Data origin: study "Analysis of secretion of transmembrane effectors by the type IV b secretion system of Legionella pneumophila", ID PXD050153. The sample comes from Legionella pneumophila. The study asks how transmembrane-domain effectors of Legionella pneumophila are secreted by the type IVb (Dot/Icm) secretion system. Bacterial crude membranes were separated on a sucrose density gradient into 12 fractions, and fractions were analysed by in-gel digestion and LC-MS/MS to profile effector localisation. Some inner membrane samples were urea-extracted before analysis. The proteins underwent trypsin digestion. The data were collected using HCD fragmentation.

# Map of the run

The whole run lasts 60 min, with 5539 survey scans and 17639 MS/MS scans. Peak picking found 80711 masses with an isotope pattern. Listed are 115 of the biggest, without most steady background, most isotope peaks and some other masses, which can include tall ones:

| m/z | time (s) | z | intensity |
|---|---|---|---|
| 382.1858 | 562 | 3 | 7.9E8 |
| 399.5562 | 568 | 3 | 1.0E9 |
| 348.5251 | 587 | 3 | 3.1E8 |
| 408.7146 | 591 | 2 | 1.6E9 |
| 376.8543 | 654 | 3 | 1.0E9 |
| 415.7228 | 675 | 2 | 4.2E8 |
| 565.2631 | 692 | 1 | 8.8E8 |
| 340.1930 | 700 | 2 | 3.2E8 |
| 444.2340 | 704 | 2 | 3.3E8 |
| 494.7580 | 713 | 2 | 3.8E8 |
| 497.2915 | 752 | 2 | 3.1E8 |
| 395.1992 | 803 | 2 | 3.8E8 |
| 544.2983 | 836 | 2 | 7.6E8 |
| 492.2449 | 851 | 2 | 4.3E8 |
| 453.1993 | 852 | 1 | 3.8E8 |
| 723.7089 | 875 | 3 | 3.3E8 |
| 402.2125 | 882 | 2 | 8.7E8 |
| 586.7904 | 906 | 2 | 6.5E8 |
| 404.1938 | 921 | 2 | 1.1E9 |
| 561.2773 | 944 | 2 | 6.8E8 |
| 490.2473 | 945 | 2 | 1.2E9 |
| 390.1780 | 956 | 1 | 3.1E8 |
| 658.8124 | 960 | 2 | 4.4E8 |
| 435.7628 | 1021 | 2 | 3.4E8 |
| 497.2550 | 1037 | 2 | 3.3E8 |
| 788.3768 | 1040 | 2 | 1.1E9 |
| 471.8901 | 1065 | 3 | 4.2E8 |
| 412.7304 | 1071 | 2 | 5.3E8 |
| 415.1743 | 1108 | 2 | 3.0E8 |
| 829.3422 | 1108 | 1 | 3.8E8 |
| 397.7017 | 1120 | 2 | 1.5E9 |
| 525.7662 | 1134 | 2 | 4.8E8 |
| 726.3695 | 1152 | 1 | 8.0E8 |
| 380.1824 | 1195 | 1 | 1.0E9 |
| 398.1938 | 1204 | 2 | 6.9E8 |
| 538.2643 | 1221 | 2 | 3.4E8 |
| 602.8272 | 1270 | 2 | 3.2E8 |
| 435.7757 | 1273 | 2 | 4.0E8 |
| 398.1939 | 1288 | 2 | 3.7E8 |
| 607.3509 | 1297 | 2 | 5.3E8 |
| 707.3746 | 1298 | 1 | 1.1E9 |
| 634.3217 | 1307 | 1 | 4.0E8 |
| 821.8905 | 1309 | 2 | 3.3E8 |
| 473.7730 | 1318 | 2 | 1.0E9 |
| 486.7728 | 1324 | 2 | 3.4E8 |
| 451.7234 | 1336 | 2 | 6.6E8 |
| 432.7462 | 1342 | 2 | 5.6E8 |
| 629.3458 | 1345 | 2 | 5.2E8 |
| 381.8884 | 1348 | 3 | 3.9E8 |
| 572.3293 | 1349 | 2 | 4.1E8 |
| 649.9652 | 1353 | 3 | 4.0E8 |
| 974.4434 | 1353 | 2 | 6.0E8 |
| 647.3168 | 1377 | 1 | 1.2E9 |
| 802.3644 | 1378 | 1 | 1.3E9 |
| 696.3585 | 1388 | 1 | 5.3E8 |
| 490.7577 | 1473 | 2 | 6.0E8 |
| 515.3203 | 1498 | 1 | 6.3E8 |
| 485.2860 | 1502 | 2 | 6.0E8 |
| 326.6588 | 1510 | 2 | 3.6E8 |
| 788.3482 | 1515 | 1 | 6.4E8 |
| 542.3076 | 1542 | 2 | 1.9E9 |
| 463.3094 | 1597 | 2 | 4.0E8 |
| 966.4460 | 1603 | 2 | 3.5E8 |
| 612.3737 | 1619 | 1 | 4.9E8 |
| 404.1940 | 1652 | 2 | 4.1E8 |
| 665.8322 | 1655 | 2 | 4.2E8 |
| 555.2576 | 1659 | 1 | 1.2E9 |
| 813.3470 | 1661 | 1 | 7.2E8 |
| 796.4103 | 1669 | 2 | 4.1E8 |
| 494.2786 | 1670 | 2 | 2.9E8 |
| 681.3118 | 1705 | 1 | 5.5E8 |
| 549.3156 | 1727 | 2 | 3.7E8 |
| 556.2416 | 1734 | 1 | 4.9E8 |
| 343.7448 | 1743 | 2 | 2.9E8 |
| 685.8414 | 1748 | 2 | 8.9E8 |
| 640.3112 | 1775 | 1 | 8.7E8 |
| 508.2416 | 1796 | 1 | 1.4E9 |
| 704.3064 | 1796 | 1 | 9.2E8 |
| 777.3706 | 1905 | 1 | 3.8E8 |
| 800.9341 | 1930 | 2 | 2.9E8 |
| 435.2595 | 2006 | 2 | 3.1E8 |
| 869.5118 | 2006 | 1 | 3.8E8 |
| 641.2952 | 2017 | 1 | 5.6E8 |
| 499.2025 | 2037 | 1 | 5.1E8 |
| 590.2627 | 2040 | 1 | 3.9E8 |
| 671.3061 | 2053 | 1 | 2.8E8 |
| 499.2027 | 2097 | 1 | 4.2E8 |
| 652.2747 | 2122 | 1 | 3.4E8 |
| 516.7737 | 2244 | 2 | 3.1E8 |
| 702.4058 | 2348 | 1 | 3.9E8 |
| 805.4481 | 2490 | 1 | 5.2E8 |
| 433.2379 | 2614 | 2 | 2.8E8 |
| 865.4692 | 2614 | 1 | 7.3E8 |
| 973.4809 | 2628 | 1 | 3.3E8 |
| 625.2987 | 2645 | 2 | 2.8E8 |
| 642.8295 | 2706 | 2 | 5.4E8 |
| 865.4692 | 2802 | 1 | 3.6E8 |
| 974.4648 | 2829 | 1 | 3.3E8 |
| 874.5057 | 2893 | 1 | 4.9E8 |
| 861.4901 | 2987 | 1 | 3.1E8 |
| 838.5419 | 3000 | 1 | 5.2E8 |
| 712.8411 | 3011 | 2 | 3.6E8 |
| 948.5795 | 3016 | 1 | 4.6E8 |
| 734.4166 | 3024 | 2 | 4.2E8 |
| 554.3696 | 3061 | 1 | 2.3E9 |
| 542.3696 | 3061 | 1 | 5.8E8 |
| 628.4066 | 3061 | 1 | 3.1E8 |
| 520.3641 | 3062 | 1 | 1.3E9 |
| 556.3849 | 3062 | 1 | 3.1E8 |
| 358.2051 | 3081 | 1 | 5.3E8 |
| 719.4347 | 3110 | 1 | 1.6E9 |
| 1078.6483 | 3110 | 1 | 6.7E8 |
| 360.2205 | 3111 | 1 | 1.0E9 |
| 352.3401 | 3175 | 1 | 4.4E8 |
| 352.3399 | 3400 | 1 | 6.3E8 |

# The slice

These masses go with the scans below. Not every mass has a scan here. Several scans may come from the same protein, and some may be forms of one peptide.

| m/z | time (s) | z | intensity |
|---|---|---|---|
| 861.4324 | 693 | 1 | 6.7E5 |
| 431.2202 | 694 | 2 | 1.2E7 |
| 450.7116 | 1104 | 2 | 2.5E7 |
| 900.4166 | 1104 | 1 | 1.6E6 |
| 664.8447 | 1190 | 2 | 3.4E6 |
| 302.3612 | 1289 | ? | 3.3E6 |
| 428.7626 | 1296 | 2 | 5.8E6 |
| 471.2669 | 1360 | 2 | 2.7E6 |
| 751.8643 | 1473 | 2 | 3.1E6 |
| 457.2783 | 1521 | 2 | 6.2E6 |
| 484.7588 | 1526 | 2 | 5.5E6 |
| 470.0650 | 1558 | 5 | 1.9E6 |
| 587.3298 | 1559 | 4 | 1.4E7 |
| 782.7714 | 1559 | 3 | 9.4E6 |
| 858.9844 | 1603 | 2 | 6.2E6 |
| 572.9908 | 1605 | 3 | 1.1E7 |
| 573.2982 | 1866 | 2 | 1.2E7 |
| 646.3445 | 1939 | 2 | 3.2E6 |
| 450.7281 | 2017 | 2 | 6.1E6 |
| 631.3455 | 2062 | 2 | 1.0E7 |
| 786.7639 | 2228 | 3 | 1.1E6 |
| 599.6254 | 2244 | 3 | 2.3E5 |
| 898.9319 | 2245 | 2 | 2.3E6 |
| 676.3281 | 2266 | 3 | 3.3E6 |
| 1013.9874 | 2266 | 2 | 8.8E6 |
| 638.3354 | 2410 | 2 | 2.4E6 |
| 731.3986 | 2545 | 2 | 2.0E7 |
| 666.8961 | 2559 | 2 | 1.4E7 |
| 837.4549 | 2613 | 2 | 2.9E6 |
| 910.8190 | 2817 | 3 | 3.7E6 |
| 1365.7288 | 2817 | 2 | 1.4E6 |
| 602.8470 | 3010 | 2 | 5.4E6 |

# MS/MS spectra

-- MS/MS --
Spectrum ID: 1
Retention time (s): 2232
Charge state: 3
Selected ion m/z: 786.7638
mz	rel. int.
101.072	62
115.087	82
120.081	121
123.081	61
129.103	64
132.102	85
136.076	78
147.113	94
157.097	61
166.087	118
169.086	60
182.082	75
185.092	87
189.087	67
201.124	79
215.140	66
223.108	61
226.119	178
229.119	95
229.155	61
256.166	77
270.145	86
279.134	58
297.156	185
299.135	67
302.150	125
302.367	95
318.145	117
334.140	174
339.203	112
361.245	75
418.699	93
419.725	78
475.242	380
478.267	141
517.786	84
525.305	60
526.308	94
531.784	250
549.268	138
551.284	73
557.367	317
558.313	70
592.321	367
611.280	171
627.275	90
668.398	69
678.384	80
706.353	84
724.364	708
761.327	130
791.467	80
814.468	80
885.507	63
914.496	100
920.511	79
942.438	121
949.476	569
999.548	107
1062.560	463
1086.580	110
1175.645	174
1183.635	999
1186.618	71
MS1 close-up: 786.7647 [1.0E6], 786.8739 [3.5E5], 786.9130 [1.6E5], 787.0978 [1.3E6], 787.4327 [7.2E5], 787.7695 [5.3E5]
Interpretation: TSDGHLLPQIIPSNAEQPVTLK (prob. 0.99)
Source protein: Membrane protein insertase YidC (yidC, Q5ZR81)
Peaks accounted for: 147.113 [y1] | 361.245 [y3] | 557.367 [y5] | 814.468 [y7] | 885.507 [y8] | 999.548 [y9] | 1086.580 [y10] | 1183.635 [y11] | 592.321 [y11^2] | 189.087 [b2] | 611.280 [b6] | 724.364 [b7] | 949.476 [b9] | 475.242 [b9^2] | 1062.560 [b10] | 531.784 [b10^2] | 1175.645 [b11] | 129.103 [y1-H2O] | 668.398 [y6-NH3] | 706.353 [b7-H2O] | 157.097 [int(PS-CO)] | 185.092 [int(PS)] | 201.124 [int(VT)] | 215.140 [int(TL)] | 226.119 [int(PQ)] | 299.135 [int(PSN)] | 339.203 [int(LPQ)] | 627.275 [int(PSNAEQ)] | 101.072 [imm. Q]

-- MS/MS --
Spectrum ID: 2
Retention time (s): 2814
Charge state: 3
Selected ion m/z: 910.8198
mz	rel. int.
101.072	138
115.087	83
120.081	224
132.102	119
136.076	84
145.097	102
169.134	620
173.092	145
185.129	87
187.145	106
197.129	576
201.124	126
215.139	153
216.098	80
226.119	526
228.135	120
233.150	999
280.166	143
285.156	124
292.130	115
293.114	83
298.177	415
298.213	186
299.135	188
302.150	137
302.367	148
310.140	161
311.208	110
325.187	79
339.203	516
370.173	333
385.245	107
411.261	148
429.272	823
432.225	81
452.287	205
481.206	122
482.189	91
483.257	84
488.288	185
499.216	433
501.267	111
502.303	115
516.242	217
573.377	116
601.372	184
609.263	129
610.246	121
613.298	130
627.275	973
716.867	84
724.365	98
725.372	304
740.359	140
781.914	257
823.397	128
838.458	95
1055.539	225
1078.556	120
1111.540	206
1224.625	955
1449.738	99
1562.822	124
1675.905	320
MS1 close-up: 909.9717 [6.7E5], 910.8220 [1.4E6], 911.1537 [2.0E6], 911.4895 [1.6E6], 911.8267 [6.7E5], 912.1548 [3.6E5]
Interpretation: TASQLTSDGHLLPQIIPSNAEQPVTL (prob. 0.90)
Source protein: Membrane protein insertase YidC (yidC, Q5ZR81)
Peaks accounted for: 132.102 [y1] | 233.150 [y2] | 429.272 [y4] | 1055.539 [y10] | 173.092 [b2] | 501.267 [b5] | 1111.540 [b11] | 1224.625 [b12] | 1449.738 [b14] | 725.372 [b14^2] | 1562.822 [b15] | 781.914 [b15^2] | 1675.905 [b16] | 838.458 [b16^2] | 215.139 [y2-H2O] | 411.261 [y4-H2O] | 370.173 [b4-H2O] | 483.257 [b5-H2O] | 1078.556 [b21-H2O^2] | 145.097 [a2] | 280.166 [int(IPS-H2O)] | 298.177 [int(IPS)] | 299.135 [int(PSN)] | 325.187 [int(QPV)] | 339.203 [int(LPQ)] | 452.287 [int(LLPQ)] | 499.216 [int(PSNAE)] | 627.275 [int(PSNAEQ)] | 101.072 [imm. Q]

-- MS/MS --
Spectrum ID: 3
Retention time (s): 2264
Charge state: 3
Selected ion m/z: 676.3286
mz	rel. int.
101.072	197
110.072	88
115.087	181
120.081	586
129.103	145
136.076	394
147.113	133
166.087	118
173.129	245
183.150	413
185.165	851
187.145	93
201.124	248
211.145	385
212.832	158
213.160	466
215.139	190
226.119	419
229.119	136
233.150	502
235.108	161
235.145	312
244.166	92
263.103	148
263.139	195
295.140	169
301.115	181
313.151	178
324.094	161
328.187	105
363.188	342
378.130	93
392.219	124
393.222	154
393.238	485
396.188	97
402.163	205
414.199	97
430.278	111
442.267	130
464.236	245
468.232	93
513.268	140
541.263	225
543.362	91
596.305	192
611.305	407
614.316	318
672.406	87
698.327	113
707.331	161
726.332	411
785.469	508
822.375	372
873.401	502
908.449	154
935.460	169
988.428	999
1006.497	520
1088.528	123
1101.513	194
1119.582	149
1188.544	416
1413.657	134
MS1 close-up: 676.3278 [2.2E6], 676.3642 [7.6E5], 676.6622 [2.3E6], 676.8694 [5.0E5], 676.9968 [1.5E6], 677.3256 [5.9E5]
Interpretation: VLDGQTPQSLDFDFTSEK (prob. 0.99)
Source protein: Membrane protein insertase YidC (yidC, Q5ZR81)
Peaks accounted for: 147.113 [y1] | 363.188 [y3] | 464.236 [y4] | 611.305 [y5] | 726.332 [y6] | 873.401 [y7] | 988.428 [y8] | 1101.513 [y9] | 1188.544 [y10] | 1413.657 [y12] | 707.331 [y12^2] | 213.160 [b2] | 328.187 [b3] | 513.268 [b5] | 614.316 [b6] | 129.103 [y1-H2O] | 698.327 [y12-H2O^2] | 596.305 [b6-H2O] | 908.449 [b9-H2O] | 185.165 [a2] | 173.129 [int(SL-CO)] | 201.124 [int(SL)] | 226.119 [int(PQ)] | 229.119 [int(LD)] | 235.108 [int(DF-CO)] | 263.103 [int(DF)] | 295.140 [int(PQS-H2O)] | 301.115 [int(DGQ)] | 313.151 [int(PQS)] | 378.130 [int(DFD)] | 402.163 [int(DGQT)] | 414.199 [int(LDGQ)] | 541.263 [int(PQSLD)] | 101.072 [imm. Q] | 120.081 [imm. F]

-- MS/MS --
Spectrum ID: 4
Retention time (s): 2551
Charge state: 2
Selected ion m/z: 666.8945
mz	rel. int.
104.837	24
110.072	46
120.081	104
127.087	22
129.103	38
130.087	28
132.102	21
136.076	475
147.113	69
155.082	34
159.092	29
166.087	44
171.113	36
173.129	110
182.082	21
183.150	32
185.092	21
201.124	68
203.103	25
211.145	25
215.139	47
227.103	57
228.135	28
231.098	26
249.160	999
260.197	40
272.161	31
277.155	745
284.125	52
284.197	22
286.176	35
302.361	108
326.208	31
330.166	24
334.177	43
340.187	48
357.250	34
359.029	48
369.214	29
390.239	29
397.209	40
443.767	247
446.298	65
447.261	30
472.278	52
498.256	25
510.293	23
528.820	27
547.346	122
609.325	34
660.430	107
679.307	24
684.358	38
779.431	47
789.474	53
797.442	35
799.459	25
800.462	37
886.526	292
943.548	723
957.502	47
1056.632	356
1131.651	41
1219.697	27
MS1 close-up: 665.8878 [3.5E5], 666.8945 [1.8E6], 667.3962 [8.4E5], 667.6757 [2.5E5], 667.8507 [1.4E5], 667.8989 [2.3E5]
Interpretation: LYIGPEITSVLK (prob. 0.99)
Source protein: Membrane protein insertase YidC (yidC, Q5ZR81)
Peaks accounted for: 147.113 [y1] | 260.197 [y2] | 446.298 [y4] | 547.346 [y5] | 660.430 [y6] | 789.474 [y7] | 886.526 [y8] | 443.767 [y8^2] | 943.548 [y9] | 472.278 [y9^2] | 1056.632 [y10] | 528.820 [y10^2] | 1219.697 [y11] | 277.155 [b2] | 390.239 [b3] | 447.261 [b4] | 129.103 [y1-H2O] | 130.087 [y1-NH3] | 249.160 [a2] | 127.087 [int(GP-CO)] | 155.082 [int(GP)] | 171.113 [int(IG)] | 215.139 [int(IT)] | 227.103 [int(PE)] | 284.125 [int(GPE)] | 334.177 [int(YIG)] | 340.187 [int(PEI)] | 397.209 [int(IGPE)] | 136.076 [imm. Y]

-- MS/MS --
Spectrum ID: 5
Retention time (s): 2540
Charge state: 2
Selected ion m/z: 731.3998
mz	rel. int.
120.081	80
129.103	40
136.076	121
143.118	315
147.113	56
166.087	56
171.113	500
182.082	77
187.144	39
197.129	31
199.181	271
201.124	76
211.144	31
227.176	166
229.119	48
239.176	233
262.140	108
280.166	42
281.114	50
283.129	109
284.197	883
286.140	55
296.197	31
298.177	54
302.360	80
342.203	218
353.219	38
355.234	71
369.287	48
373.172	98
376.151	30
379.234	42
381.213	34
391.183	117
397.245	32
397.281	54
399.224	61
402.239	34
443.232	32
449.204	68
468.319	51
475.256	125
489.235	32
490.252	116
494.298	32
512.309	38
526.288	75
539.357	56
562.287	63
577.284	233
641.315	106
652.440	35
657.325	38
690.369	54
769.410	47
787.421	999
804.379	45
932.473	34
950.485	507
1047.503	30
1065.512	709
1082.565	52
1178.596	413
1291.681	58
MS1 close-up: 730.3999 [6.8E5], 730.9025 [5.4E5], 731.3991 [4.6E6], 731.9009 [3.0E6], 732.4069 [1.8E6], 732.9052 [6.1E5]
Interpretation: GLLLDYPLSVEDK (prob. 0.99)
Source protein: Membrane protein insertase YidC (yidC, Q5ZR81)
Peaks accounted for: 147.113 [y1] | 262.140 [y2] | 391.183 [y3] | 490.252 [y4] | 577.284 [y5] | 690.369 [y6] | 787.421 [y7] | 950.485 [y8] | 1065.512 [y9] | 1178.596 [y10] | 1291.681 [y11] | 171.113 [b2] | 284.197 [b3] | 397.281 [b4] | 512.309 [b5] | 129.103 [y1-H2O] | 373.172 [y3-H2O] | 769.410 [y7-H2O] | 932.473 [y8-H2O] | 1047.503 [y9-H2O] | 494.298 [b5-H2O] | 143.118 [a2] | 369.287 [a4] | 199.181 [int(LL-CO)] | 201.124 [int(LS)] | 211.144 [int(PL)] | 227.176 [int(LL)] | 229.119 [int(LD)] | 280.166 [int(PLS-H2O)] | 298.177 [int(PLS)] | 342.203 [int(LLD)] | 376.151 [int(DYP)] | 397.245 [int(PLSV)] | 489.235 [int(LDYP)] | 526.288 [int(PLSVE)] | 641.315 [int(PLSVED)] | 136.076 [imm. Y]

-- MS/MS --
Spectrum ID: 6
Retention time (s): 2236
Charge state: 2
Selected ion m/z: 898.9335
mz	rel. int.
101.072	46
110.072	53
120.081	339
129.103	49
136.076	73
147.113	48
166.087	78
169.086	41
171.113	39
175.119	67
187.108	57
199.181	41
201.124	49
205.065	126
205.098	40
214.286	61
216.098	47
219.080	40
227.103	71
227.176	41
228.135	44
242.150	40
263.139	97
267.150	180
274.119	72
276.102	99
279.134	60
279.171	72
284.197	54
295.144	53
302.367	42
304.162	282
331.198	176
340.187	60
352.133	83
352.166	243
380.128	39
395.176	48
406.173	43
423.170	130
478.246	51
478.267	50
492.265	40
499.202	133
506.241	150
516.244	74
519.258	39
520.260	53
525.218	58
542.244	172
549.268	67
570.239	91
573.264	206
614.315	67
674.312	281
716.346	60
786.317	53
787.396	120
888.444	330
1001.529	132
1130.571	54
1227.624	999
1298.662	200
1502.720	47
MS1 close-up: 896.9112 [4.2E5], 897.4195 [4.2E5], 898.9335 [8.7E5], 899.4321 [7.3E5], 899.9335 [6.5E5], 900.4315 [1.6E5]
Interpretation: FFGM(ox)APEITITGPDER (prob. 0.99)
Source protein: Lipoprotein-releasing ABC transporter permease subunit (JBJ86_15185, A0AAN5PLY4)
Peaks accounted for: 175.119 [y1] | 304.162 [y2] | 516.244 [y4] | 573.264 [y5] | 674.312 [y6] | 787.396 [y7] | 888.444 [y8] | 1001.529 [y9] | 1130.571 [y10] | 1227.624 [y11] | 614.315 [y11^2] | 1298.662 [y12] | 1502.720 [y14] | 295.144 [b2] | 352.166 [b3] | 499.202 [b4] | 570.239 [b5] | 492.265 [y9-H2O^2] | 506.241 [b5-CH4SO] | 267.150 [a2] | 542.244 [a5] | 205.065 [int(GM(ox))] | 205.098 [int(FG)] | 219.080 [int(M(ox)A)] | 227.103 [int(PE)] | 276.102 [int(GM(ox)A)] | 340.187 [int(PEI)] | 352.133 [int(FGM(ox))] | 423.170 [int(FGM(ox)A)] | 120.081 [imm. F]

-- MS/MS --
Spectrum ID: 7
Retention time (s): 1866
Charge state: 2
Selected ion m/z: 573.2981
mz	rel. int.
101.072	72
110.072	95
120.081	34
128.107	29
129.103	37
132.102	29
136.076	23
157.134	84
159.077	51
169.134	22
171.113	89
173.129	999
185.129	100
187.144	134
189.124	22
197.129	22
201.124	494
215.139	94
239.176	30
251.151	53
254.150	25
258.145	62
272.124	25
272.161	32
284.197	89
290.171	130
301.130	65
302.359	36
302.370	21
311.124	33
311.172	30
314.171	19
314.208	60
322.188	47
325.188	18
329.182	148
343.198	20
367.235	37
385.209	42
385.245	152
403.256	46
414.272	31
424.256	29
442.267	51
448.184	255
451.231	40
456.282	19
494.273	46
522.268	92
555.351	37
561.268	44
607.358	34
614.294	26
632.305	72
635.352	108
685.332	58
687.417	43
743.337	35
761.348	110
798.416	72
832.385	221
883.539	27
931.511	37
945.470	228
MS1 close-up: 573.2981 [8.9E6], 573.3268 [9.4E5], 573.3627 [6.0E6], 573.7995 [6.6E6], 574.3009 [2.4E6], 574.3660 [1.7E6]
Interpretation: TVIAEALHYE (prob. 0.99)
Source protein: Lipoprotein-releasing ABC transporter permease subunit (JBJ86_15185, A0AAN5PLY4)
Peaks accounted for: 311.124 [y2] | 448.184 [y3] | 561.268 [y4] | 632.305 [y5] | 761.348 [y6] | 832.385 [y7] | 945.470 [y8] | 201.124 [b2] | 314.208 [b3] | 385.245 [b4] | 614.294 [y5-H2O] | 743.337 [y6-H2O] | 367.235 [b4-H2O] | 173.129 [a2] | 157.134 [int(IA-CO)] | 185.129 [int(IA)] | 251.151 [int(LH)] | 272.124 [int(AEA)] | 284.197 [int(VIA)] | 301.130 [int(HY)] | 314.171 [int(IAE)] | 322.188 [int(ALH)] | 385.209 [int(IAEA)] | 451.231 [int(EALH)] | 110.072 [imm. H] | 136.076 [imm. Y]

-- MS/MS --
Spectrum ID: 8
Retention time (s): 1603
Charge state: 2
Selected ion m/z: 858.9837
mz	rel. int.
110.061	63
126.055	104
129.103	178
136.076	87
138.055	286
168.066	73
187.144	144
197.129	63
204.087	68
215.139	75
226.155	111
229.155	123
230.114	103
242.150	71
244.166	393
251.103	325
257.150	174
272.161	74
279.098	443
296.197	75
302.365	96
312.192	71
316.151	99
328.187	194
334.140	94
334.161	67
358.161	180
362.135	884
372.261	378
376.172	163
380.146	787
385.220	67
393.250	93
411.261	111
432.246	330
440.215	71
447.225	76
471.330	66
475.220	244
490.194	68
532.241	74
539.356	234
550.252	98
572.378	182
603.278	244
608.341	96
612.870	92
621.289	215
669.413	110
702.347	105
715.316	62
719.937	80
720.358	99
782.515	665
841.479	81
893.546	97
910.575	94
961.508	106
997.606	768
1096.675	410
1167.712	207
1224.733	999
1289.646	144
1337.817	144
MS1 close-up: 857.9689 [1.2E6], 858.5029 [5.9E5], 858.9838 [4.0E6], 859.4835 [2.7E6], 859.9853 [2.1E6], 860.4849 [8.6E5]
Interpretation: DYTIGAVSQPITVKPK (prob. 0.99)
Source protein: Membrane protein insertase YidC (yidC, Q5ZR81)
Peaks accounted for: 244.166 [y2] | 372.261 [y3] | 471.330 [y4] | 572.378 [y5] | 782.515 [y7] | 910.575 [y8] | 997.606 [y9] | 1096.675 [y10] | 1167.712 [y11] | 1224.733 [y12] | 612.870 [y12^2] | 1337.817 [y13] | 669.413 [y13^2] | 719.937 [y14^2] | 279.098 [b2] | 380.146 [b3] | 550.252 [b5] | 621.289 [b6] | 720.358 [b7] | 129.103 [y1-H2O] | 226.155 [y2-H2O] | 893.546 [y8-NH3] | 362.135 [b3-H2O] | 475.220 [b4-H2O] | 532.241 [b5-H2O] | 603.278 [b6-H2O] | 702.347 [b7-H2O] | 251.103 [a2] | 187.144 [int(TI-CO)] | 197.129 [int(TI-H2O)] | 215.139 [int(TI)] | 242.150 [int(IGA)] | 272.161 [int(TIG)] | 312.192 [int(PIT)] | 411.261 [int(PITV)] | 539.356 [int(PITVK)] | 136.076 [imm. Y]

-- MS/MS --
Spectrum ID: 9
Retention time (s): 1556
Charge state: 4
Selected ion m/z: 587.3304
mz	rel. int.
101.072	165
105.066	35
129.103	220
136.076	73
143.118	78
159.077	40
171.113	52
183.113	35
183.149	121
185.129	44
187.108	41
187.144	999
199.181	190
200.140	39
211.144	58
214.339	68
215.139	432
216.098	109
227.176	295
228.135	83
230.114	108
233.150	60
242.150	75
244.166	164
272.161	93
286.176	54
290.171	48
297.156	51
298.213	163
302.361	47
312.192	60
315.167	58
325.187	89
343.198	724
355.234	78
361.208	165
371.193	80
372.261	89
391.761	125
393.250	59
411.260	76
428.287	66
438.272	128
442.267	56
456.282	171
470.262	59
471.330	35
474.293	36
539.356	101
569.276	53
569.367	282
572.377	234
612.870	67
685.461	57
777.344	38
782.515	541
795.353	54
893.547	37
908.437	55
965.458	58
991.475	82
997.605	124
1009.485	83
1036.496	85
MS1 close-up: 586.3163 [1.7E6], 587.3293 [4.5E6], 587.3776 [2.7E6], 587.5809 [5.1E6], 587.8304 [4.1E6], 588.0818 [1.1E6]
Against scan 8, the neutral mass is about 629.34 Da heavier. The peaks in common include scan 8's y2, y3, y4, y5, y7, y9 and y12^2. Moved by the same mass: that scan's b2 to 908.437 (b8 here), b3 to 1009.485 (b9 here).
Interpretation: TLATDKDYTIGAVSQPITVKPK (prob. 0.99)
Source protein: Membrane protein insertase YidC (yidC, Q5ZR81)
Peaks accounted for: 244.166 [y2] | 372.261 [y3] | 471.330 [y4] | 572.377 [y5] | 685.461 [y6] | 782.515 [y7] | 391.761 [y7^2] | 997.605 [y9] | 612.870 [y12^2] | 215.139 [b2] | 286.176 [b3] | 908.437 [b8] | 1009.485 [b9] | 129.103 [y1-H2O] | 355.234 [y3-NH3] | 893.547 [y8-NH3] | 991.475 [b9-H2O] | 187.144 [a2] | 143.118 [int(IG-CO)] | 171.113 [int(IG)] | 183.149 [int(PI-CO)] | 185.129 [int(LA)] | 187.108 [int(VS)] | 211.144 [int(PI)] | 216.098 [int(SQ)] | 228.135 [int(GAV)] | 242.150 [int(IGA)] | 272.161 [int(TIG)] | 297.156 [int(VSQ-H2O)] | 312.192 [int(PIT)] | 315.167 [int(VSQ)] | 343.198 [int(TIGA)] | 411.260 [int(PITV)] | 539.356 [int(PITVK)] | 101.072 [imm. Q] | 136.076 [imm. Y]

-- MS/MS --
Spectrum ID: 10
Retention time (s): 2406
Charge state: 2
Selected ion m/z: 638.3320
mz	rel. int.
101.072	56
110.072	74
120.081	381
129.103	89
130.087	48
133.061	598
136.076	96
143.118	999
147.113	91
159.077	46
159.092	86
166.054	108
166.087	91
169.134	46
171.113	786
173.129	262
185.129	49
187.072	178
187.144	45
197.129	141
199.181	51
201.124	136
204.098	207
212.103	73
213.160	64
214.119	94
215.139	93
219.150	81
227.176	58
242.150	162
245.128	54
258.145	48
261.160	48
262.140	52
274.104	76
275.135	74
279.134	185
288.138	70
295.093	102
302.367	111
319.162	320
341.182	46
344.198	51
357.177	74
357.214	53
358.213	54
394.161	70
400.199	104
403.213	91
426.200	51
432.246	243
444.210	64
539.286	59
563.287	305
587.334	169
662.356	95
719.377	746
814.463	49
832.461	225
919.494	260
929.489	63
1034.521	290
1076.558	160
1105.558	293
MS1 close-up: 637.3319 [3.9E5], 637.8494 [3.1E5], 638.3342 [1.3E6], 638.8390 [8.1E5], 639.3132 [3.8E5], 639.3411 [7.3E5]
Interpretation: GLADSLGVMIGDK (prob. 0.90)
Source protein: Lipoprotein-releasing ABC transporter permease subunit (JBJ86_15185, A0AAN5PLY4)
Peaks accounted for: 147.113 [y1] | 262.140 [y2] | 319.162 [y3] | 432.246 [y4] | 563.287 [y5] | 662.356 [y6] | 719.377 [y7] | 832.461 [y8] | 919.494 [y9] | 1034.521 [y10] | 1105.558 [y11] | 171.113 [b2] | 242.150 [b3] | 357.177 [b4] | 444.210 [b5] | 129.103 [y1-H2O] | 130.087 [y1-NH3] | 426.200 [b5-H2O] | 539.286 [b6-H2O] | 143.118 [a2] | 159.077 [int(AD-CO)] | 173.129 [int(SL-CO)] | 185.129 [int(LA)] | 187.072 [int(AD)] | 201.124 [int(SL)] | 258.145 [int(SLG)] | 274.104 [int(ADS)] | 288.138 [int(GVM)] | 344.198 [int(VMI)] | 357.214 [int(SLGV)]

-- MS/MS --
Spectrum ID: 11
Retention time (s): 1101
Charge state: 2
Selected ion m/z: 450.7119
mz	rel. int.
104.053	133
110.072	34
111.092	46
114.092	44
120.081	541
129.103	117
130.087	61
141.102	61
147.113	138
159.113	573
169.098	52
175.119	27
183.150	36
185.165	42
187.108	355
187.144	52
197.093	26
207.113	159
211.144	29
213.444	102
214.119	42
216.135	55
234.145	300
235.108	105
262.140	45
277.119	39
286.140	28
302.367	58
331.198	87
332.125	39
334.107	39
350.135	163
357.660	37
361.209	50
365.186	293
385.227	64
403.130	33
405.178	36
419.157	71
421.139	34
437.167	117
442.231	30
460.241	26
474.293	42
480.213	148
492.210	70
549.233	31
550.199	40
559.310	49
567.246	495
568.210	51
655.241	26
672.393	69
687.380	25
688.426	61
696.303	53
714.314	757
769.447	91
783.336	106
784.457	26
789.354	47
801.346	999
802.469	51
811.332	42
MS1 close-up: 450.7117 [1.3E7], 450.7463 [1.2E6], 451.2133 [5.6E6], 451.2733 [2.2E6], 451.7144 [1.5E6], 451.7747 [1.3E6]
Interpretation: VSFSDMSK (prob. 0.99)
Source protein: Membrane protein insertase YidC (yidC, Q5ZR81)
Peaks accounted for: 147.113 [y1] | 234.145 [y2] | 365.186 [y3] | 480.213 [y4] | 567.246 [y5] | 714.314 [y6] | 357.660 [y6^2] | 801.346 [y7] | 187.108 [b2] | 129.103 [y1-H2O] | 130.087 [y1-NH3] | 216.135 [y2-H2O] | 549.233 [y5-H2O] | 696.303 [y6-H2O] | 783.336 [y7-H2O] | 169.098 [b2-H2O] | 159.113 [a2] | 207.113 [int(SF-CO)] | 235.108 [int(SF)] | 332.125 [int(FSD-H2O)] | 334.107 [int(SDM)] | 350.135 [int(FSD)] | 421.139 [int(SDMS)] | 437.167 [int(SFSD)] | 104.053 [imm. M] | 120.081 [imm. F]

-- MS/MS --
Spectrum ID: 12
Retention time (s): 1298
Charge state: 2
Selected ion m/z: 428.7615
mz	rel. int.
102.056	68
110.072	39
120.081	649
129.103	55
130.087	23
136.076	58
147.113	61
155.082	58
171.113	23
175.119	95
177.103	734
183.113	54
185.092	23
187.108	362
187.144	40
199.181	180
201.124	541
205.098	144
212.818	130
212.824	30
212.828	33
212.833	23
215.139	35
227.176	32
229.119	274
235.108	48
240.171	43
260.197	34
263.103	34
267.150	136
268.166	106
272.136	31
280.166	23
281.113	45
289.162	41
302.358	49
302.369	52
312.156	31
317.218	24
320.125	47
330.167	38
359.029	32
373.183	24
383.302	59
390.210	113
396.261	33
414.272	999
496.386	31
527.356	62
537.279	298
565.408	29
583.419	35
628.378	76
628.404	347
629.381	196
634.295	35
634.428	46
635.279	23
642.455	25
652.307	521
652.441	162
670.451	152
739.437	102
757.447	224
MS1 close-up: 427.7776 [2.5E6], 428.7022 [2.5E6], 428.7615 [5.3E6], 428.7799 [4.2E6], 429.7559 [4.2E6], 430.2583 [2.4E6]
Interpretation: VETIPGIK (prob. 0.99)
Source protein: Lipoprotein-releasing ABC transporter permease subunit (JBJ86_15185, A0AAN5PLY4)
Peaks accounted for: 147.113 [y1] | 260.197 [y2] | 317.218 [y3] | 414.272 [y4] | 527.356 [y5] | 628.404 [y6] | 757.447 [y7] | 229.119 [b2] | 330.167 [b3] | 129.103 [y1-H2O] | 130.087 [y1-NH3] | 396.261 [y4-H2O] | 739.437 [y7-H2O] | 312.156 [b3-H2O] | 201.124 [a2] | 268.166 [int(IPG)] | 102.056 [imm. E]

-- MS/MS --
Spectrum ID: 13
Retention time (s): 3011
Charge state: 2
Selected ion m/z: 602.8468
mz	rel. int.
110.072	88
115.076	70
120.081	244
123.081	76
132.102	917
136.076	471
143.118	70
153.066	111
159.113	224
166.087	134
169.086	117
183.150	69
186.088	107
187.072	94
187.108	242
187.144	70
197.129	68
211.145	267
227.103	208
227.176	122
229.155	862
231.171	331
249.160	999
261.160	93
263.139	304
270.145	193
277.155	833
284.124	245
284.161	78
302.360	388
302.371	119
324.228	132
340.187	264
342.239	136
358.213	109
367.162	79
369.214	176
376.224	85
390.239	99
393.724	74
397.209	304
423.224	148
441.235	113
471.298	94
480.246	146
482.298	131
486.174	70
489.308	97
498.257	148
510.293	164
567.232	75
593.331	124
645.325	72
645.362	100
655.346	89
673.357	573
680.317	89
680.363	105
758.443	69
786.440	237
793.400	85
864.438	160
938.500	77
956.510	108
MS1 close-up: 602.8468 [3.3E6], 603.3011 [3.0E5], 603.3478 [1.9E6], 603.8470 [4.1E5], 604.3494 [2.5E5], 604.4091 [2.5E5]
Compared with scan 4, the neutral mass is about 128.10 Da lighter. Shared peaks include scan 4's b2 and b3. Shifted by that mass: scan 4's y2 to 132.102 (y1 here).
Interpretation: LYIGPEITSVL (prob. 0.99)
Source protein: Membrane protein insertase YidC (yidC, Q5ZR81)
Peaks accounted for: 132.102 [y1] | 231.171 [y2] | 277.155 [b2] | 390.239 [b3] | 673.357 [b6] | 786.440 [b7] | 655.346 [b6-H2O] | 956.510 [b9-H2O] | 249.160 [a2] | 645.362 [a6] | 758.443 [a7] | 284.124 [int(GPE)] | 340.187 [int(PEI)] | 397.209 [int(IGPE)] | 441.235 [int(PEIT)] | 136.076 [imm. Y]

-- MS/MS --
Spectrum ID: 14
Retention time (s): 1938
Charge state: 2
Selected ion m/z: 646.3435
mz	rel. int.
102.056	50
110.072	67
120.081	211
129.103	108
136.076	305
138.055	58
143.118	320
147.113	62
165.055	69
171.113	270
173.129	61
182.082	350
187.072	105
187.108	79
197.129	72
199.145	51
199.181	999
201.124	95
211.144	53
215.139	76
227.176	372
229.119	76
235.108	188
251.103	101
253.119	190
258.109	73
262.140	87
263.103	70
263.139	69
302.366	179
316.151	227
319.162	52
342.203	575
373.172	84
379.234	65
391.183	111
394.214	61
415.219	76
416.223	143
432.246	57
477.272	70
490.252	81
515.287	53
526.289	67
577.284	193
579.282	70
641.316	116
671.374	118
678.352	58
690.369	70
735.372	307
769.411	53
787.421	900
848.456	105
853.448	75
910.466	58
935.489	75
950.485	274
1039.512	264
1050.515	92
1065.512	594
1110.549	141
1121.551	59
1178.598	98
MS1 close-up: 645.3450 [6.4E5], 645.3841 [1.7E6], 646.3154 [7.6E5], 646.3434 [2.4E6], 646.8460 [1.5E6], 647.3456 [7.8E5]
Compared with scan 5, the neutral mass is about 170.11 Da lighter. Shared peaks include that scan's y3, y4, y5, y6, y7, y8, y9 and y10. Moved by the same mass: that scan's b4 to 227.176 (b2 here), b5 to 342.203 (b3 here).
Interpretation: LLDYPLSVEDK (prob. 0.99)
Source protein: Membrane protein insertase YidC (yidC, Q5ZR81)
Peaks accounted for: 147.113 [y1] | 262.140 [y2] | 391.183 [y3] | 490.252 [y4] | 577.284 [y5] | 690.369 [y6] | 787.421 [y7] | 394.214 [y7^2] | 950.485 [y8] | 1065.512 [y9] | 1178.598 [y10] | 227.176 [b2] | 342.203 [b3] | 129.103 [y1-H2O] | 373.172 [y3-H2O] | 769.411 [y7-H2O] | 199.181 [a2] | 173.129 [int(LS-CO)] | 187.108 [int(SV)] | 201.124 [int(LS)] | 211.144 [int(PL)] | 229.119 [int(LD)] | 316.151 [int(SVE)] | 526.289 [int(PLSVE)] | 641.316 [int(PLSVED)] | 102.056 [imm. E] | 136.076 [imm. Y]

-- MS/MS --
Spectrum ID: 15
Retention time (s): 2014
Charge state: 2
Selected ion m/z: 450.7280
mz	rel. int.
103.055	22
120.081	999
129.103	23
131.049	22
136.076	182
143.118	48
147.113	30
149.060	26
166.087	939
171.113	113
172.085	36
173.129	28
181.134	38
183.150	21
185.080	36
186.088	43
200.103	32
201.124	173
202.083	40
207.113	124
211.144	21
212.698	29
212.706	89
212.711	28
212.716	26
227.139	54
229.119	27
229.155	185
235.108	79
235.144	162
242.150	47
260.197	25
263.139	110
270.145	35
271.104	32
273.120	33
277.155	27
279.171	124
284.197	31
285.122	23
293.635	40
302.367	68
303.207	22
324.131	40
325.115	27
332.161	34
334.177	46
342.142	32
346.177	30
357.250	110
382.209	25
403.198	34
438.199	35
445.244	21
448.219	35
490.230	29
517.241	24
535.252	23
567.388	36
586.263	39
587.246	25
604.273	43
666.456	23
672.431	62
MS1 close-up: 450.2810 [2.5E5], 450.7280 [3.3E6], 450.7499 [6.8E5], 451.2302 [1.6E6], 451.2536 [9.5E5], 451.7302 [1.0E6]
Interpretation: YVANSSLF (prob. 0.99)
Source protein: Membrane protein insertase YidC (yidC, Q5ZR81)
Peaks accounted for: 166.087 [y1] | 279.171 [y2] | 263.139 [b2] | 334.177 [b3] | 448.219 [b4] | 535.252 [b5] | 517.241 [b5-H2O] | 604.273 [b6-H2O] | 235.144 [a2] | 143.118 [int(VA-CO)] | 171.113 [int(VA)] | 173.129 [int(SL-CO)] | 186.088 [int(AN)] | 201.124 [int(SL)] | 202.083 [int(NS)] | 273.120 [int(ANS)] | 120.081 [imm. F] | 136.076 [imm. Y]

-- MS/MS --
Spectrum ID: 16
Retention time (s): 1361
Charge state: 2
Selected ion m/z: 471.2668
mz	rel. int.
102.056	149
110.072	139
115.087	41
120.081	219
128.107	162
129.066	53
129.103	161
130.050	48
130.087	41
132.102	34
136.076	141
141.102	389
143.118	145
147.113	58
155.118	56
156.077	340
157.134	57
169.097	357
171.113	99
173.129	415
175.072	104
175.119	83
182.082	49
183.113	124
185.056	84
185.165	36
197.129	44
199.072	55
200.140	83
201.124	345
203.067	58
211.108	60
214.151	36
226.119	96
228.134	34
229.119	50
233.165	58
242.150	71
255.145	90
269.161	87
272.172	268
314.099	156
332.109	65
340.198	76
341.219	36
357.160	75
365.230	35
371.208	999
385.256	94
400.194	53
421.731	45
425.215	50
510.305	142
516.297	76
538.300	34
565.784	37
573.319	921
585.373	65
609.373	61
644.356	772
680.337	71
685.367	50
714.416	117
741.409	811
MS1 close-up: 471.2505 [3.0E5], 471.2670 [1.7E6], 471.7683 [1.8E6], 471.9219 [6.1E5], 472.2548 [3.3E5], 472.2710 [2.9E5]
Interpretation: VTPAGMIPR (prob. 0.99)
Source protein: Lipoprotein-releasing ABC transporter permease subunit (JBJ86_15185, A0AAN5PLY4)
Peaks accounted for: 175.119 [y1] | 272.172 [y2] | 385.256 [y3] | 516.297 [y4] | 573.319 [y5] | 644.356 [y6] | 741.409 [y7] | 371.208 [y7^2] | 421.731 [y8^2] | 201.124 [b2] | 255.145 [y2-NH3] | 183.113 [b2-H2O] | 173.129 [a2] | 129.066 [int(AG)] | 141.102 [int(PA-CO)] | 169.097 [int(PA)] | 226.119 [int(PAG)] | 357.160 [int(PAGM)]

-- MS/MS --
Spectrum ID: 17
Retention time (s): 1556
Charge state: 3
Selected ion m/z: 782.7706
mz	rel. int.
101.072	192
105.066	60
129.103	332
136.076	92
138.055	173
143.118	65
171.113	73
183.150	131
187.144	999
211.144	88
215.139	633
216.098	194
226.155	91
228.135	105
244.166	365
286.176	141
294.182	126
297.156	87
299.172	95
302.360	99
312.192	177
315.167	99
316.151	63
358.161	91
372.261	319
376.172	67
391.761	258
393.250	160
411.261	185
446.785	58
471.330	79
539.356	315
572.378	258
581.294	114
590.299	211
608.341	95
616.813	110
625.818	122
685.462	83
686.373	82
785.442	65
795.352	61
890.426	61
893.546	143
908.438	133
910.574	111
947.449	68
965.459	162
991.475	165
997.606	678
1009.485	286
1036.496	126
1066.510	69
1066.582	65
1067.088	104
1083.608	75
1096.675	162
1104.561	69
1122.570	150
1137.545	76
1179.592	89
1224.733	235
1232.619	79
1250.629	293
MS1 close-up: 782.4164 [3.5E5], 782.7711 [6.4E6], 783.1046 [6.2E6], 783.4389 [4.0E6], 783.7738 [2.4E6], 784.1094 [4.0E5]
Same neutral mass as scan 9, in a different charge state and at about the same time. The peaks in common include scan 9's b9, y2, y3, y4, y5, y6, y7^2 and y9.
Interpretation: TLATDKDYTIGAVSQPITVKPK (prob. 0.99)
Source protein: Membrane protein insertase YidC (yidC, Q5ZR81)
Peaks accounted for: 244.166 [y2] | 372.261 [y3] | 471.330 [y4] | 572.378 [y5] | 685.462 [y6] | 391.761 [y7^2] | 910.574 [y8] | 997.606 [y9] | 1096.675 [y10] | 1224.733 [y12] | 1066.582 [y20^2] | 215.139 [b2] | 286.176 [b3] | 908.438 [b8] | 1009.485 [b9] | 1122.570 [b10] | 1179.592 [b11] | 590.299 [b11^2] | 1250.629 [b12] | 625.818 [b12^2] | 129.103 [y1-H2O] | 226.155 [y2-H2O] | 893.546 [y8-NH3] | 446.785 [y8-H2O^2] | 890.426 [b8-H2O] | 991.475 [b9-H2O] | 1104.561 [b10-H2O] | 581.294 [b11-H2O^2] | 1232.619 [b12-H2O] | 616.813 [b12-H2O^2] | 187.144 [a2] | 143.118 [int(IG-CO)] | 171.113 [int(IG)] | 183.150 [int(PI-CO)] | 211.144 [int(PI)] | 216.098 [int(SQ)] | 228.135 [int(GAV)] | 294.182 [int(PIT-H2O)] | 297.156 [int(VSQ-H2O)] | 312.192 [int(PIT)] | 315.167 [int(VSQ)] | 411.261 [int(PITV)] | 539.356 [int(PITVK)] | 101.072 [imm. Q] | 136.076 [imm. Y] | 1067.088 [y20^2+i]

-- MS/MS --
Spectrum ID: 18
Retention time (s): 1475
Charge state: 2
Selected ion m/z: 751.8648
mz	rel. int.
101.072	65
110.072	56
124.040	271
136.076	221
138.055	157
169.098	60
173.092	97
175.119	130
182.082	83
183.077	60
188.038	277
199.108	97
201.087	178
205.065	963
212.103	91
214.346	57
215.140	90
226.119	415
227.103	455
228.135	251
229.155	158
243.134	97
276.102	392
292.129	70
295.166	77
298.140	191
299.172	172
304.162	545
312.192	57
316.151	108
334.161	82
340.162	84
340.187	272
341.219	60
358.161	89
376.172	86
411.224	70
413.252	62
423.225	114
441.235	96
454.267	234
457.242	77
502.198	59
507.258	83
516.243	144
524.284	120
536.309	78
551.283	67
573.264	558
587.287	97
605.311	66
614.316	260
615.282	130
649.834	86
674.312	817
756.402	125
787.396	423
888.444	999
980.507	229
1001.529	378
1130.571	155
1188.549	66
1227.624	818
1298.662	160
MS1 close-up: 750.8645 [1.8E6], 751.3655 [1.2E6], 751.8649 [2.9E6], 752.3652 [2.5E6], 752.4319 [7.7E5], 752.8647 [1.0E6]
Compared with scan 6, this peptide measures about 294.14 Da lighter. Shared peaks include scan 6's y6, y7, y8, y9, y10, y11, y11^2 and y12. Moved by the same mass: that scan's b4 to 205.065 (b2 here), b5 to 276.102 (b3 here).
Interpretation: GM(ox)APEITITGPDER (prob. 0.99)
Source protein: Lipoprotein-releasing ABC transporter permease subunit (JBJ86_15185, A0AAN5PLY4)
Peaks accounted for: 175.119 [y1] | 304.162 [y2] | 516.243 [y4] | 573.264 [y5] | 674.312 [y6] | 787.396 [y7] | 888.444 [y8] | 1001.529 [y9] | 1130.571 [y10] | 1227.624 [y11] | 614.316 [y11^2] | 1298.662 [y12] | 649.834 [y12^2] | 205.065 [b2] | 276.102 [b3] | 502.198 [b5] | 615.282 [b6] | 605.311 [y11-H2O^2] | 212.103 [b3-CH4SO] | 551.283 [b6-CH4SO] | 587.287 [a6] | 169.098 [int(AP)] | 199.108 [int(PE-CO)] | 215.140 [int(IT)] | 227.103 [int(PE)] | 243.134 [int(EI)] | 298.140 [int(APE)] | 340.187 [int(PEI)] | 411.224 [int(APEI)] | 441.235 [int(PEIT)]

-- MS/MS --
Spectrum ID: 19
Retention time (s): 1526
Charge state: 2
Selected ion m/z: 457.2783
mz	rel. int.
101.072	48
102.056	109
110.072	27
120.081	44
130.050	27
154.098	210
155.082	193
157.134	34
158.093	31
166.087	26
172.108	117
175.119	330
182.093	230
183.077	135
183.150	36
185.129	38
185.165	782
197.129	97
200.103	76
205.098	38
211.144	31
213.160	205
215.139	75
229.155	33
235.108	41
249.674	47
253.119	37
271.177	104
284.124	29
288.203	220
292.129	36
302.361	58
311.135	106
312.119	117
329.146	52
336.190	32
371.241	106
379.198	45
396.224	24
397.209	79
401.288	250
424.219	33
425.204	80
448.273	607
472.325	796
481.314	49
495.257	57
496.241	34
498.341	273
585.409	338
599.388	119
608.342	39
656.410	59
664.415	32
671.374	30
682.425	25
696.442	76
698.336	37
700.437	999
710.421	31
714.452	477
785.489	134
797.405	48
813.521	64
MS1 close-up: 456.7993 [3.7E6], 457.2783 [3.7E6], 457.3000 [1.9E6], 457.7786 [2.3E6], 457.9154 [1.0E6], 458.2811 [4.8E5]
Interpretation: QAEIAILR (prob. 0.99)
Source protein: Lipoprotein-releasing ABC transporter permease subunit (JBJ86_15185, A0AAN5PLY4)
Peaks accounted for: 175.119 [y1] | 288.203 [y2] | 401.288 [y3] | 472.325 [y4] | 585.409 [y5] | 714.452 [y6] | 785.489 [y7] | 200.103 [b2] | 329.146 [b3] | 158.093 [y1-NH3] | 271.177 [y2-NH3] | 696.442 [y6-H2O] | 182.093 [b2-H2O] | 183.077 [b2-NH3] | 311.135 [b3-H2O] | 312.119 [b3-NH3] | 424.219 [b4-H2O] | 425.204 [b4-NH3] | 495.257 [b5-H2O] | 496.241 [b5-NH3] | 608.342 [b6-H2O] | 101.072 [a1] | 172.108 [a2] | 448.273 [precursor-H2O^2] | 157.134 [int(IA-CO)] | 185.129 [int(IA)] | 102.056 [imm. E]
Probable co-eluting peptide: VITTPILR (2+), giving 213.160 [b2] | 498.341 [y4] | 599.388 [y5] | 700.437 [y6] | 813.521 [y7]

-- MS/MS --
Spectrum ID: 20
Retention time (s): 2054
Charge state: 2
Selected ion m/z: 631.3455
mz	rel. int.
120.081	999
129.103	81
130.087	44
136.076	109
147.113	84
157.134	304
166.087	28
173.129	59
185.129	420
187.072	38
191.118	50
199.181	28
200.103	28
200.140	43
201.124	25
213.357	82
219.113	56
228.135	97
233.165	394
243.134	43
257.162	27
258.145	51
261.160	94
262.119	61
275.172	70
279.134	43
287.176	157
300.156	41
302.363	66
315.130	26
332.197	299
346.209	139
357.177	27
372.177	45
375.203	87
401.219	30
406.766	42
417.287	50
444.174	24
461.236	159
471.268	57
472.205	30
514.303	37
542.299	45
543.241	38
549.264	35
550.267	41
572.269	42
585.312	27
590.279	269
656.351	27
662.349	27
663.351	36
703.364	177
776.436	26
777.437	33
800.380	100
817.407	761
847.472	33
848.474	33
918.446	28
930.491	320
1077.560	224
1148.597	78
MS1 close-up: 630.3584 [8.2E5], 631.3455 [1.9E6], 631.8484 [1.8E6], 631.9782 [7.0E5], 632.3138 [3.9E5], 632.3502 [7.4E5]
Interpretation: LAFINIEDAQK (prob. 0.99)
Source protein: Lipoprotein-releasing ABC transporter permease subunit (JBJ86_15185, A0AAN5PLY4)
Peaks accounted for: 147.113 [y1] | 275.172 [y2] | 346.209 [y3] | 461.236 [y4] | 590.279 [y5] | 703.364 [y6] | 817.407 [y7] | 930.491 [y8] | 1077.560 [y9] | 1148.597 [y10] | 185.129 [b2] | 332.197 [b3] | 129.103 [y1-H2O] | 130.087 [y1-NH3] | 257.162 [y2-H2O] | 258.145 [y2-NH3] | 572.269 [y5-H2O] | 800.380 [y7-NH3] | 542.299 [b5-NH3] | 157.134 [a2] | 187.072 [int(DA)] | 191.118 [int(AF-CO)] | 200.103 [int(AQ)] | 200.140 [int(IN-CO)] | 219.113 [int(AF)] | 228.135 [int(IN)] | 233.165 [int(FI-CO)] | 243.134 [int(IE)] | 261.160 [int(FI)] | 315.130 [int(DAQ)] | 357.177 [int(NIE)] | 375.203 [int(FIN)] | 444.174 [int(EDAQ)] | 472.205 [int(NIED)] | 120.081 [imm. F]

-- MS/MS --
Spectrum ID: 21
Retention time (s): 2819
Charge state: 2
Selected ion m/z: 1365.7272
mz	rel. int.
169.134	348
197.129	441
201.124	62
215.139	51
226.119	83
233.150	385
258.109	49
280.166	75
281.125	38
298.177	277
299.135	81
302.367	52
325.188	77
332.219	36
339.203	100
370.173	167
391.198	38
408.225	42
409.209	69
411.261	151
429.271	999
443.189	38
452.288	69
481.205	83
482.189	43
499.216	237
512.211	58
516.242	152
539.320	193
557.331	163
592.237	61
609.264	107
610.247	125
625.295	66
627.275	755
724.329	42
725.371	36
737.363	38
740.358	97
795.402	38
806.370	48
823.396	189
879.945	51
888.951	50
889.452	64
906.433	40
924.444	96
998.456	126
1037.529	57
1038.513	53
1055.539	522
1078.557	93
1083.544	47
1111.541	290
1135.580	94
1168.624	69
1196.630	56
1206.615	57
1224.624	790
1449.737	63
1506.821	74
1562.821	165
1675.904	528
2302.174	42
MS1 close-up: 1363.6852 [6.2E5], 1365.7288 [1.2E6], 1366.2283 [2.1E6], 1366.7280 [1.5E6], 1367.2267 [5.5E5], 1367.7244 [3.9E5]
The same neutral mass as scan 2, in a different charge state and at about the same time. Shared peaks include scan 2's b12, b14, b14^2, b15, b16, y2, y4 and y10.
Interpretation: TASQLTSDGHLLPQIIPSNAEQPVTL (prob. 0.90)
Source protein: Membrane protein insertase YidC (yidC, Q5ZR81)
Peaks accounted for: 233.150 [y2] | 332.219 [y3] | 429.271 [y4] | 557.331 [y5] | 1055.539 [y10] | 1168.624 [y11] | 1506.821 [y14] | 998.456 [b10] | 1111.541 [b11] | 1224.624 [b12] | 1449.737 [b14] | 725.371 [b14^2] | 1562.821 [b15] | 1675.904 [b16] | 2302.174 [b22] | 215.139 [y2-H2O] | 411.261 [y4-H2O] | 539.320 [y5-H2O] | 1037.529 [y10-H2O] | 1038.513 [y10-NH3] | 370.173 [b4-H2O] | 1206.615 [b12-H2O] | 1078.557 [b21-H2O^2] | 1083.544 [a11] | 1196.630 [a12] | 169.134 [int(PV-CO)] | 197.129 [int(PV)] | 201.124 [int(VT)] | 226.119 [int(PQ)] | 258.109 [int(EQ)] | 280.166 [int(IPS-H2O)] | 281.125 [int(PSN-H2O)] | 298.177 [int(IPS)] | 299.135 [int(PSN)] | 325.188 [int(QPV)] | 339.203 [int(LPQ)] | 443.189 [int(NAEQ)] | 452.288 [int(LLPQ)] | 499.216 [int(PSNAE)] | 627.275 [int(PSNAEQ)]

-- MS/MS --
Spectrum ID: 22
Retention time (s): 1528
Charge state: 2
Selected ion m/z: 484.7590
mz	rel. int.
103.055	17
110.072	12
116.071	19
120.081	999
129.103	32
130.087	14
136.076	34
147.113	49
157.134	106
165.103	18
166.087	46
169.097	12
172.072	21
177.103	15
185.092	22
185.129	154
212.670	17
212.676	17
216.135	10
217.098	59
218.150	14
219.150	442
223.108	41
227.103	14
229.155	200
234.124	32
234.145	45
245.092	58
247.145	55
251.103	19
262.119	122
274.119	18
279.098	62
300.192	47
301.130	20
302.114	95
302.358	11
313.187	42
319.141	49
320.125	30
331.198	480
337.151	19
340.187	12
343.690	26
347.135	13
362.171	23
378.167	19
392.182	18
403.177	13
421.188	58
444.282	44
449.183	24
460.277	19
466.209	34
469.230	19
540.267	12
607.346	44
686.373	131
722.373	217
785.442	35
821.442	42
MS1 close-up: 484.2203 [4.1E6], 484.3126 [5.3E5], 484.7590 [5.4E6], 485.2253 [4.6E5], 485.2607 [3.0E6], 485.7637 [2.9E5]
Interpretation: FVDYLPSK (prob. 0.99)
Source protein: Lipoprotein-releasing ABC transporter permease subunit (JBJ86_15185, A0AAN5PLY4)
Peaks accounted for: 147.113 [y1] | 234.145 [y2] | 331.198 [y3] | 444.282 [y4] | 607.346 [y5] | 722.373 [y6] | 821.442 [y7] | 247.145 [b2] | 362.171 [b3] | 129.103 [y1-H2O] | 130.087 [y1-NH3] | 216.135 [y2-H2O] | 313.187 [y3-H2O] | 219.150 [a2] | 185.092 [int(PS)] | 251.103 [int(DY-CO)] | 279.098 [int(DY)] | 378.167 [int(VDY)] | 392.182 [int(DYL)] | 120.081 [imm. F] | 136.076 [imm. Y]

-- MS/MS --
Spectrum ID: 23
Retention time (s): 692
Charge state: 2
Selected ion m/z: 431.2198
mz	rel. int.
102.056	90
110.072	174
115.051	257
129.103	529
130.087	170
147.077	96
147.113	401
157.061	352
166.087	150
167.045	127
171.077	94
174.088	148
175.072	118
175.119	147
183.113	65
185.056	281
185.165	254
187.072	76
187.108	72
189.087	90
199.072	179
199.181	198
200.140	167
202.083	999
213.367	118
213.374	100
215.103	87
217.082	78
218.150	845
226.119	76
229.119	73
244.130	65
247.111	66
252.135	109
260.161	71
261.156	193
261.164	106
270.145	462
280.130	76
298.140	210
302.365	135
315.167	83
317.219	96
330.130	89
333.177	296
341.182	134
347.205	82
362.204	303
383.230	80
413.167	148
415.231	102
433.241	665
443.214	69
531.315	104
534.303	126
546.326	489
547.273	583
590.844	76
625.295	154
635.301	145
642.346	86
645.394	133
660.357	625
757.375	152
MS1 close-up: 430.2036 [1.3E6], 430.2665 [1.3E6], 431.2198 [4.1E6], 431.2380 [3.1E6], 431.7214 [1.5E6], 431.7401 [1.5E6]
Interpretation: SNLDVDAK (prob. 0.85)
Source protein: Membrane protein insertase YidC (yidC, Q5ZR81)
Peaks accounted for: 147.113 [y1] | 218.150 [y2] | 333.177 [y3] | 547.273 [y5] | 660.357 [y6] | 202.083 [b2] | 315.167 [b3] | 129.103 [y1-H2O] | 130.087 [y1-NH3] | 200.140 [y2-H2O] | 642.346 [y6-H2O] | 757.375 [y7-NH3] | 185.056 [b2-NH3] | 298.140 [b3-NH3] | 413.167 [b4-NH3] | 174.088 [a2] | 330.130 [int(DVD)] | 443.214 [int(LDVD)]
Probable co-eluting peptide: ESVLATNK (2+), giving 217.082 [b2] | 261.156 [y2] | 362.204 [y3] | 433.241 [y4] | 546.326 [y5] | 645.394 [y6]

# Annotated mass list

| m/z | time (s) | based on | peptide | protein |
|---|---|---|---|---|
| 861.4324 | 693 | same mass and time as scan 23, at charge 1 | SNLDVDAK | yidC |
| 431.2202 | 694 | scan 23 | SNLDVDAK | yidC |
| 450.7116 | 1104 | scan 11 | VSFSDMSK | yidC |
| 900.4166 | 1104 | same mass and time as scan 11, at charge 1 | VSFSDMSK | yidC |
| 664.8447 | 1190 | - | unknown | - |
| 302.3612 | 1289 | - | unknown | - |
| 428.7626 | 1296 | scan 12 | VETIPGIK | Lipoprotein-releasing ABC transporter permease subunit (A0AAN5PLY4) |
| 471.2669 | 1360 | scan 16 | VTPAGMIPR | Lipoprotein-releasing ABC transporter permease subunit (A0AAN5PLY4) |
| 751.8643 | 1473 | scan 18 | GM(ox)APEITITGPDER | Lipoprotein-releasing ABC transporter permease subunit (A0AAN5PLY4) |
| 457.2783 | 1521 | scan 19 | QAEIAILR | Lipoprotein-releasing ABC transporter permease subunit (A0AAN5PLY4) |
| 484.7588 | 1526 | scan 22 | FVDYLPSK | Lipoprotein-releasing ABC transporter permease subunit (A0AAN5PLY4) |
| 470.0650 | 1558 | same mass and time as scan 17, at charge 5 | TLATDKDYTIGAVSQPITVKPK | yidC |
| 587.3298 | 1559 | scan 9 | TLATDKDYTIGAVSQPITVKPK | yidC |
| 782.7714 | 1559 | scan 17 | TLATDKDYTIGAVSQPITVKPK | yidC |
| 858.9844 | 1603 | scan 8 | DYTIGAVSQPITVKPK | yidC |
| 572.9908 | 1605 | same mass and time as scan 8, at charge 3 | DYTIGAVSQPITVKPK | yidC |
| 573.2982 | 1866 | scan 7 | TVIAEALHYE | Lipoprotein-releasing ABC transporter permease subunit (A0AAN5PLY4) |
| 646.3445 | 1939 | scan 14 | LLDYPLSVEDK | yidC |
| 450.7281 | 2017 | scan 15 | YVANSSLF | yidC |
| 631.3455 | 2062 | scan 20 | LAFINIEDAQK | Lipoprotein-releasing ABC transporter permease subunit (A0AAN5PLY4) |
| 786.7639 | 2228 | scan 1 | TSDGHLLPQIIPSNAEQPVTLK | yidC |
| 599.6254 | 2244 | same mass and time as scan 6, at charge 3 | FFGM(ox)APEITITGPDER | Lipoprotein-releasing ABC transporter permease subunit (A0AAN5PLY4) |
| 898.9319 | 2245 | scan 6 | FFGM(ox)APEITITGPDER | Lipoprotein-releasing ABC transporter permease subunit (A0AAN5PLY4) |
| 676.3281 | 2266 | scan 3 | VLDGQTPQSLDFDFTSEK | yidC |
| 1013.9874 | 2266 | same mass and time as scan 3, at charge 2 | VLDGQTPQSLDFDFTSEK | yidC |
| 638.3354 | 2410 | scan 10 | GLADSLGVMIGDK | Lipoprotein-releasing ABC transporter permease subunit (A0AAN5PLY4) |
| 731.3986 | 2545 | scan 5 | GLLLDYPLSVEDK | yidC |
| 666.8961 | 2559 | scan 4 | LYIGPEITSVLK | yidC |
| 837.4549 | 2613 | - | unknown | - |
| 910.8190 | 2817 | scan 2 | TASQLTSDGHLLPQIIPSNAEQPVTL | yidC |
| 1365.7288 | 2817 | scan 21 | TASQLTSDGHLLPQIIPSNAEQPVTL | yidC |
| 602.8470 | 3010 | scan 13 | LYIGPEITSVL | yidC |

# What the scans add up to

- Scans 1, 2, 3, 4, 5, 8, 9, 11, 13, 14, 15, 17, 21 and 23: 12 peptides of Membrane protein insertase YidC (yidC, Q5ZR81). These scans cover residues 37-63, 96-108, 123-148, 243-258, 285-306 and 315-326 of its 556 residues.
- Scans 6, 7, 10, 12, 16, 18, 19, 20 and 22: 9 peptides of Lipoprotein-releasing ABC transporter permease subunit (JBJ86_15185, A0AAN5PLY4). These scans cover residues 95-110, 121-128, 187-199, 209-217, 239-249, 336-343, 404-411 and 442-451 of its 451 residues.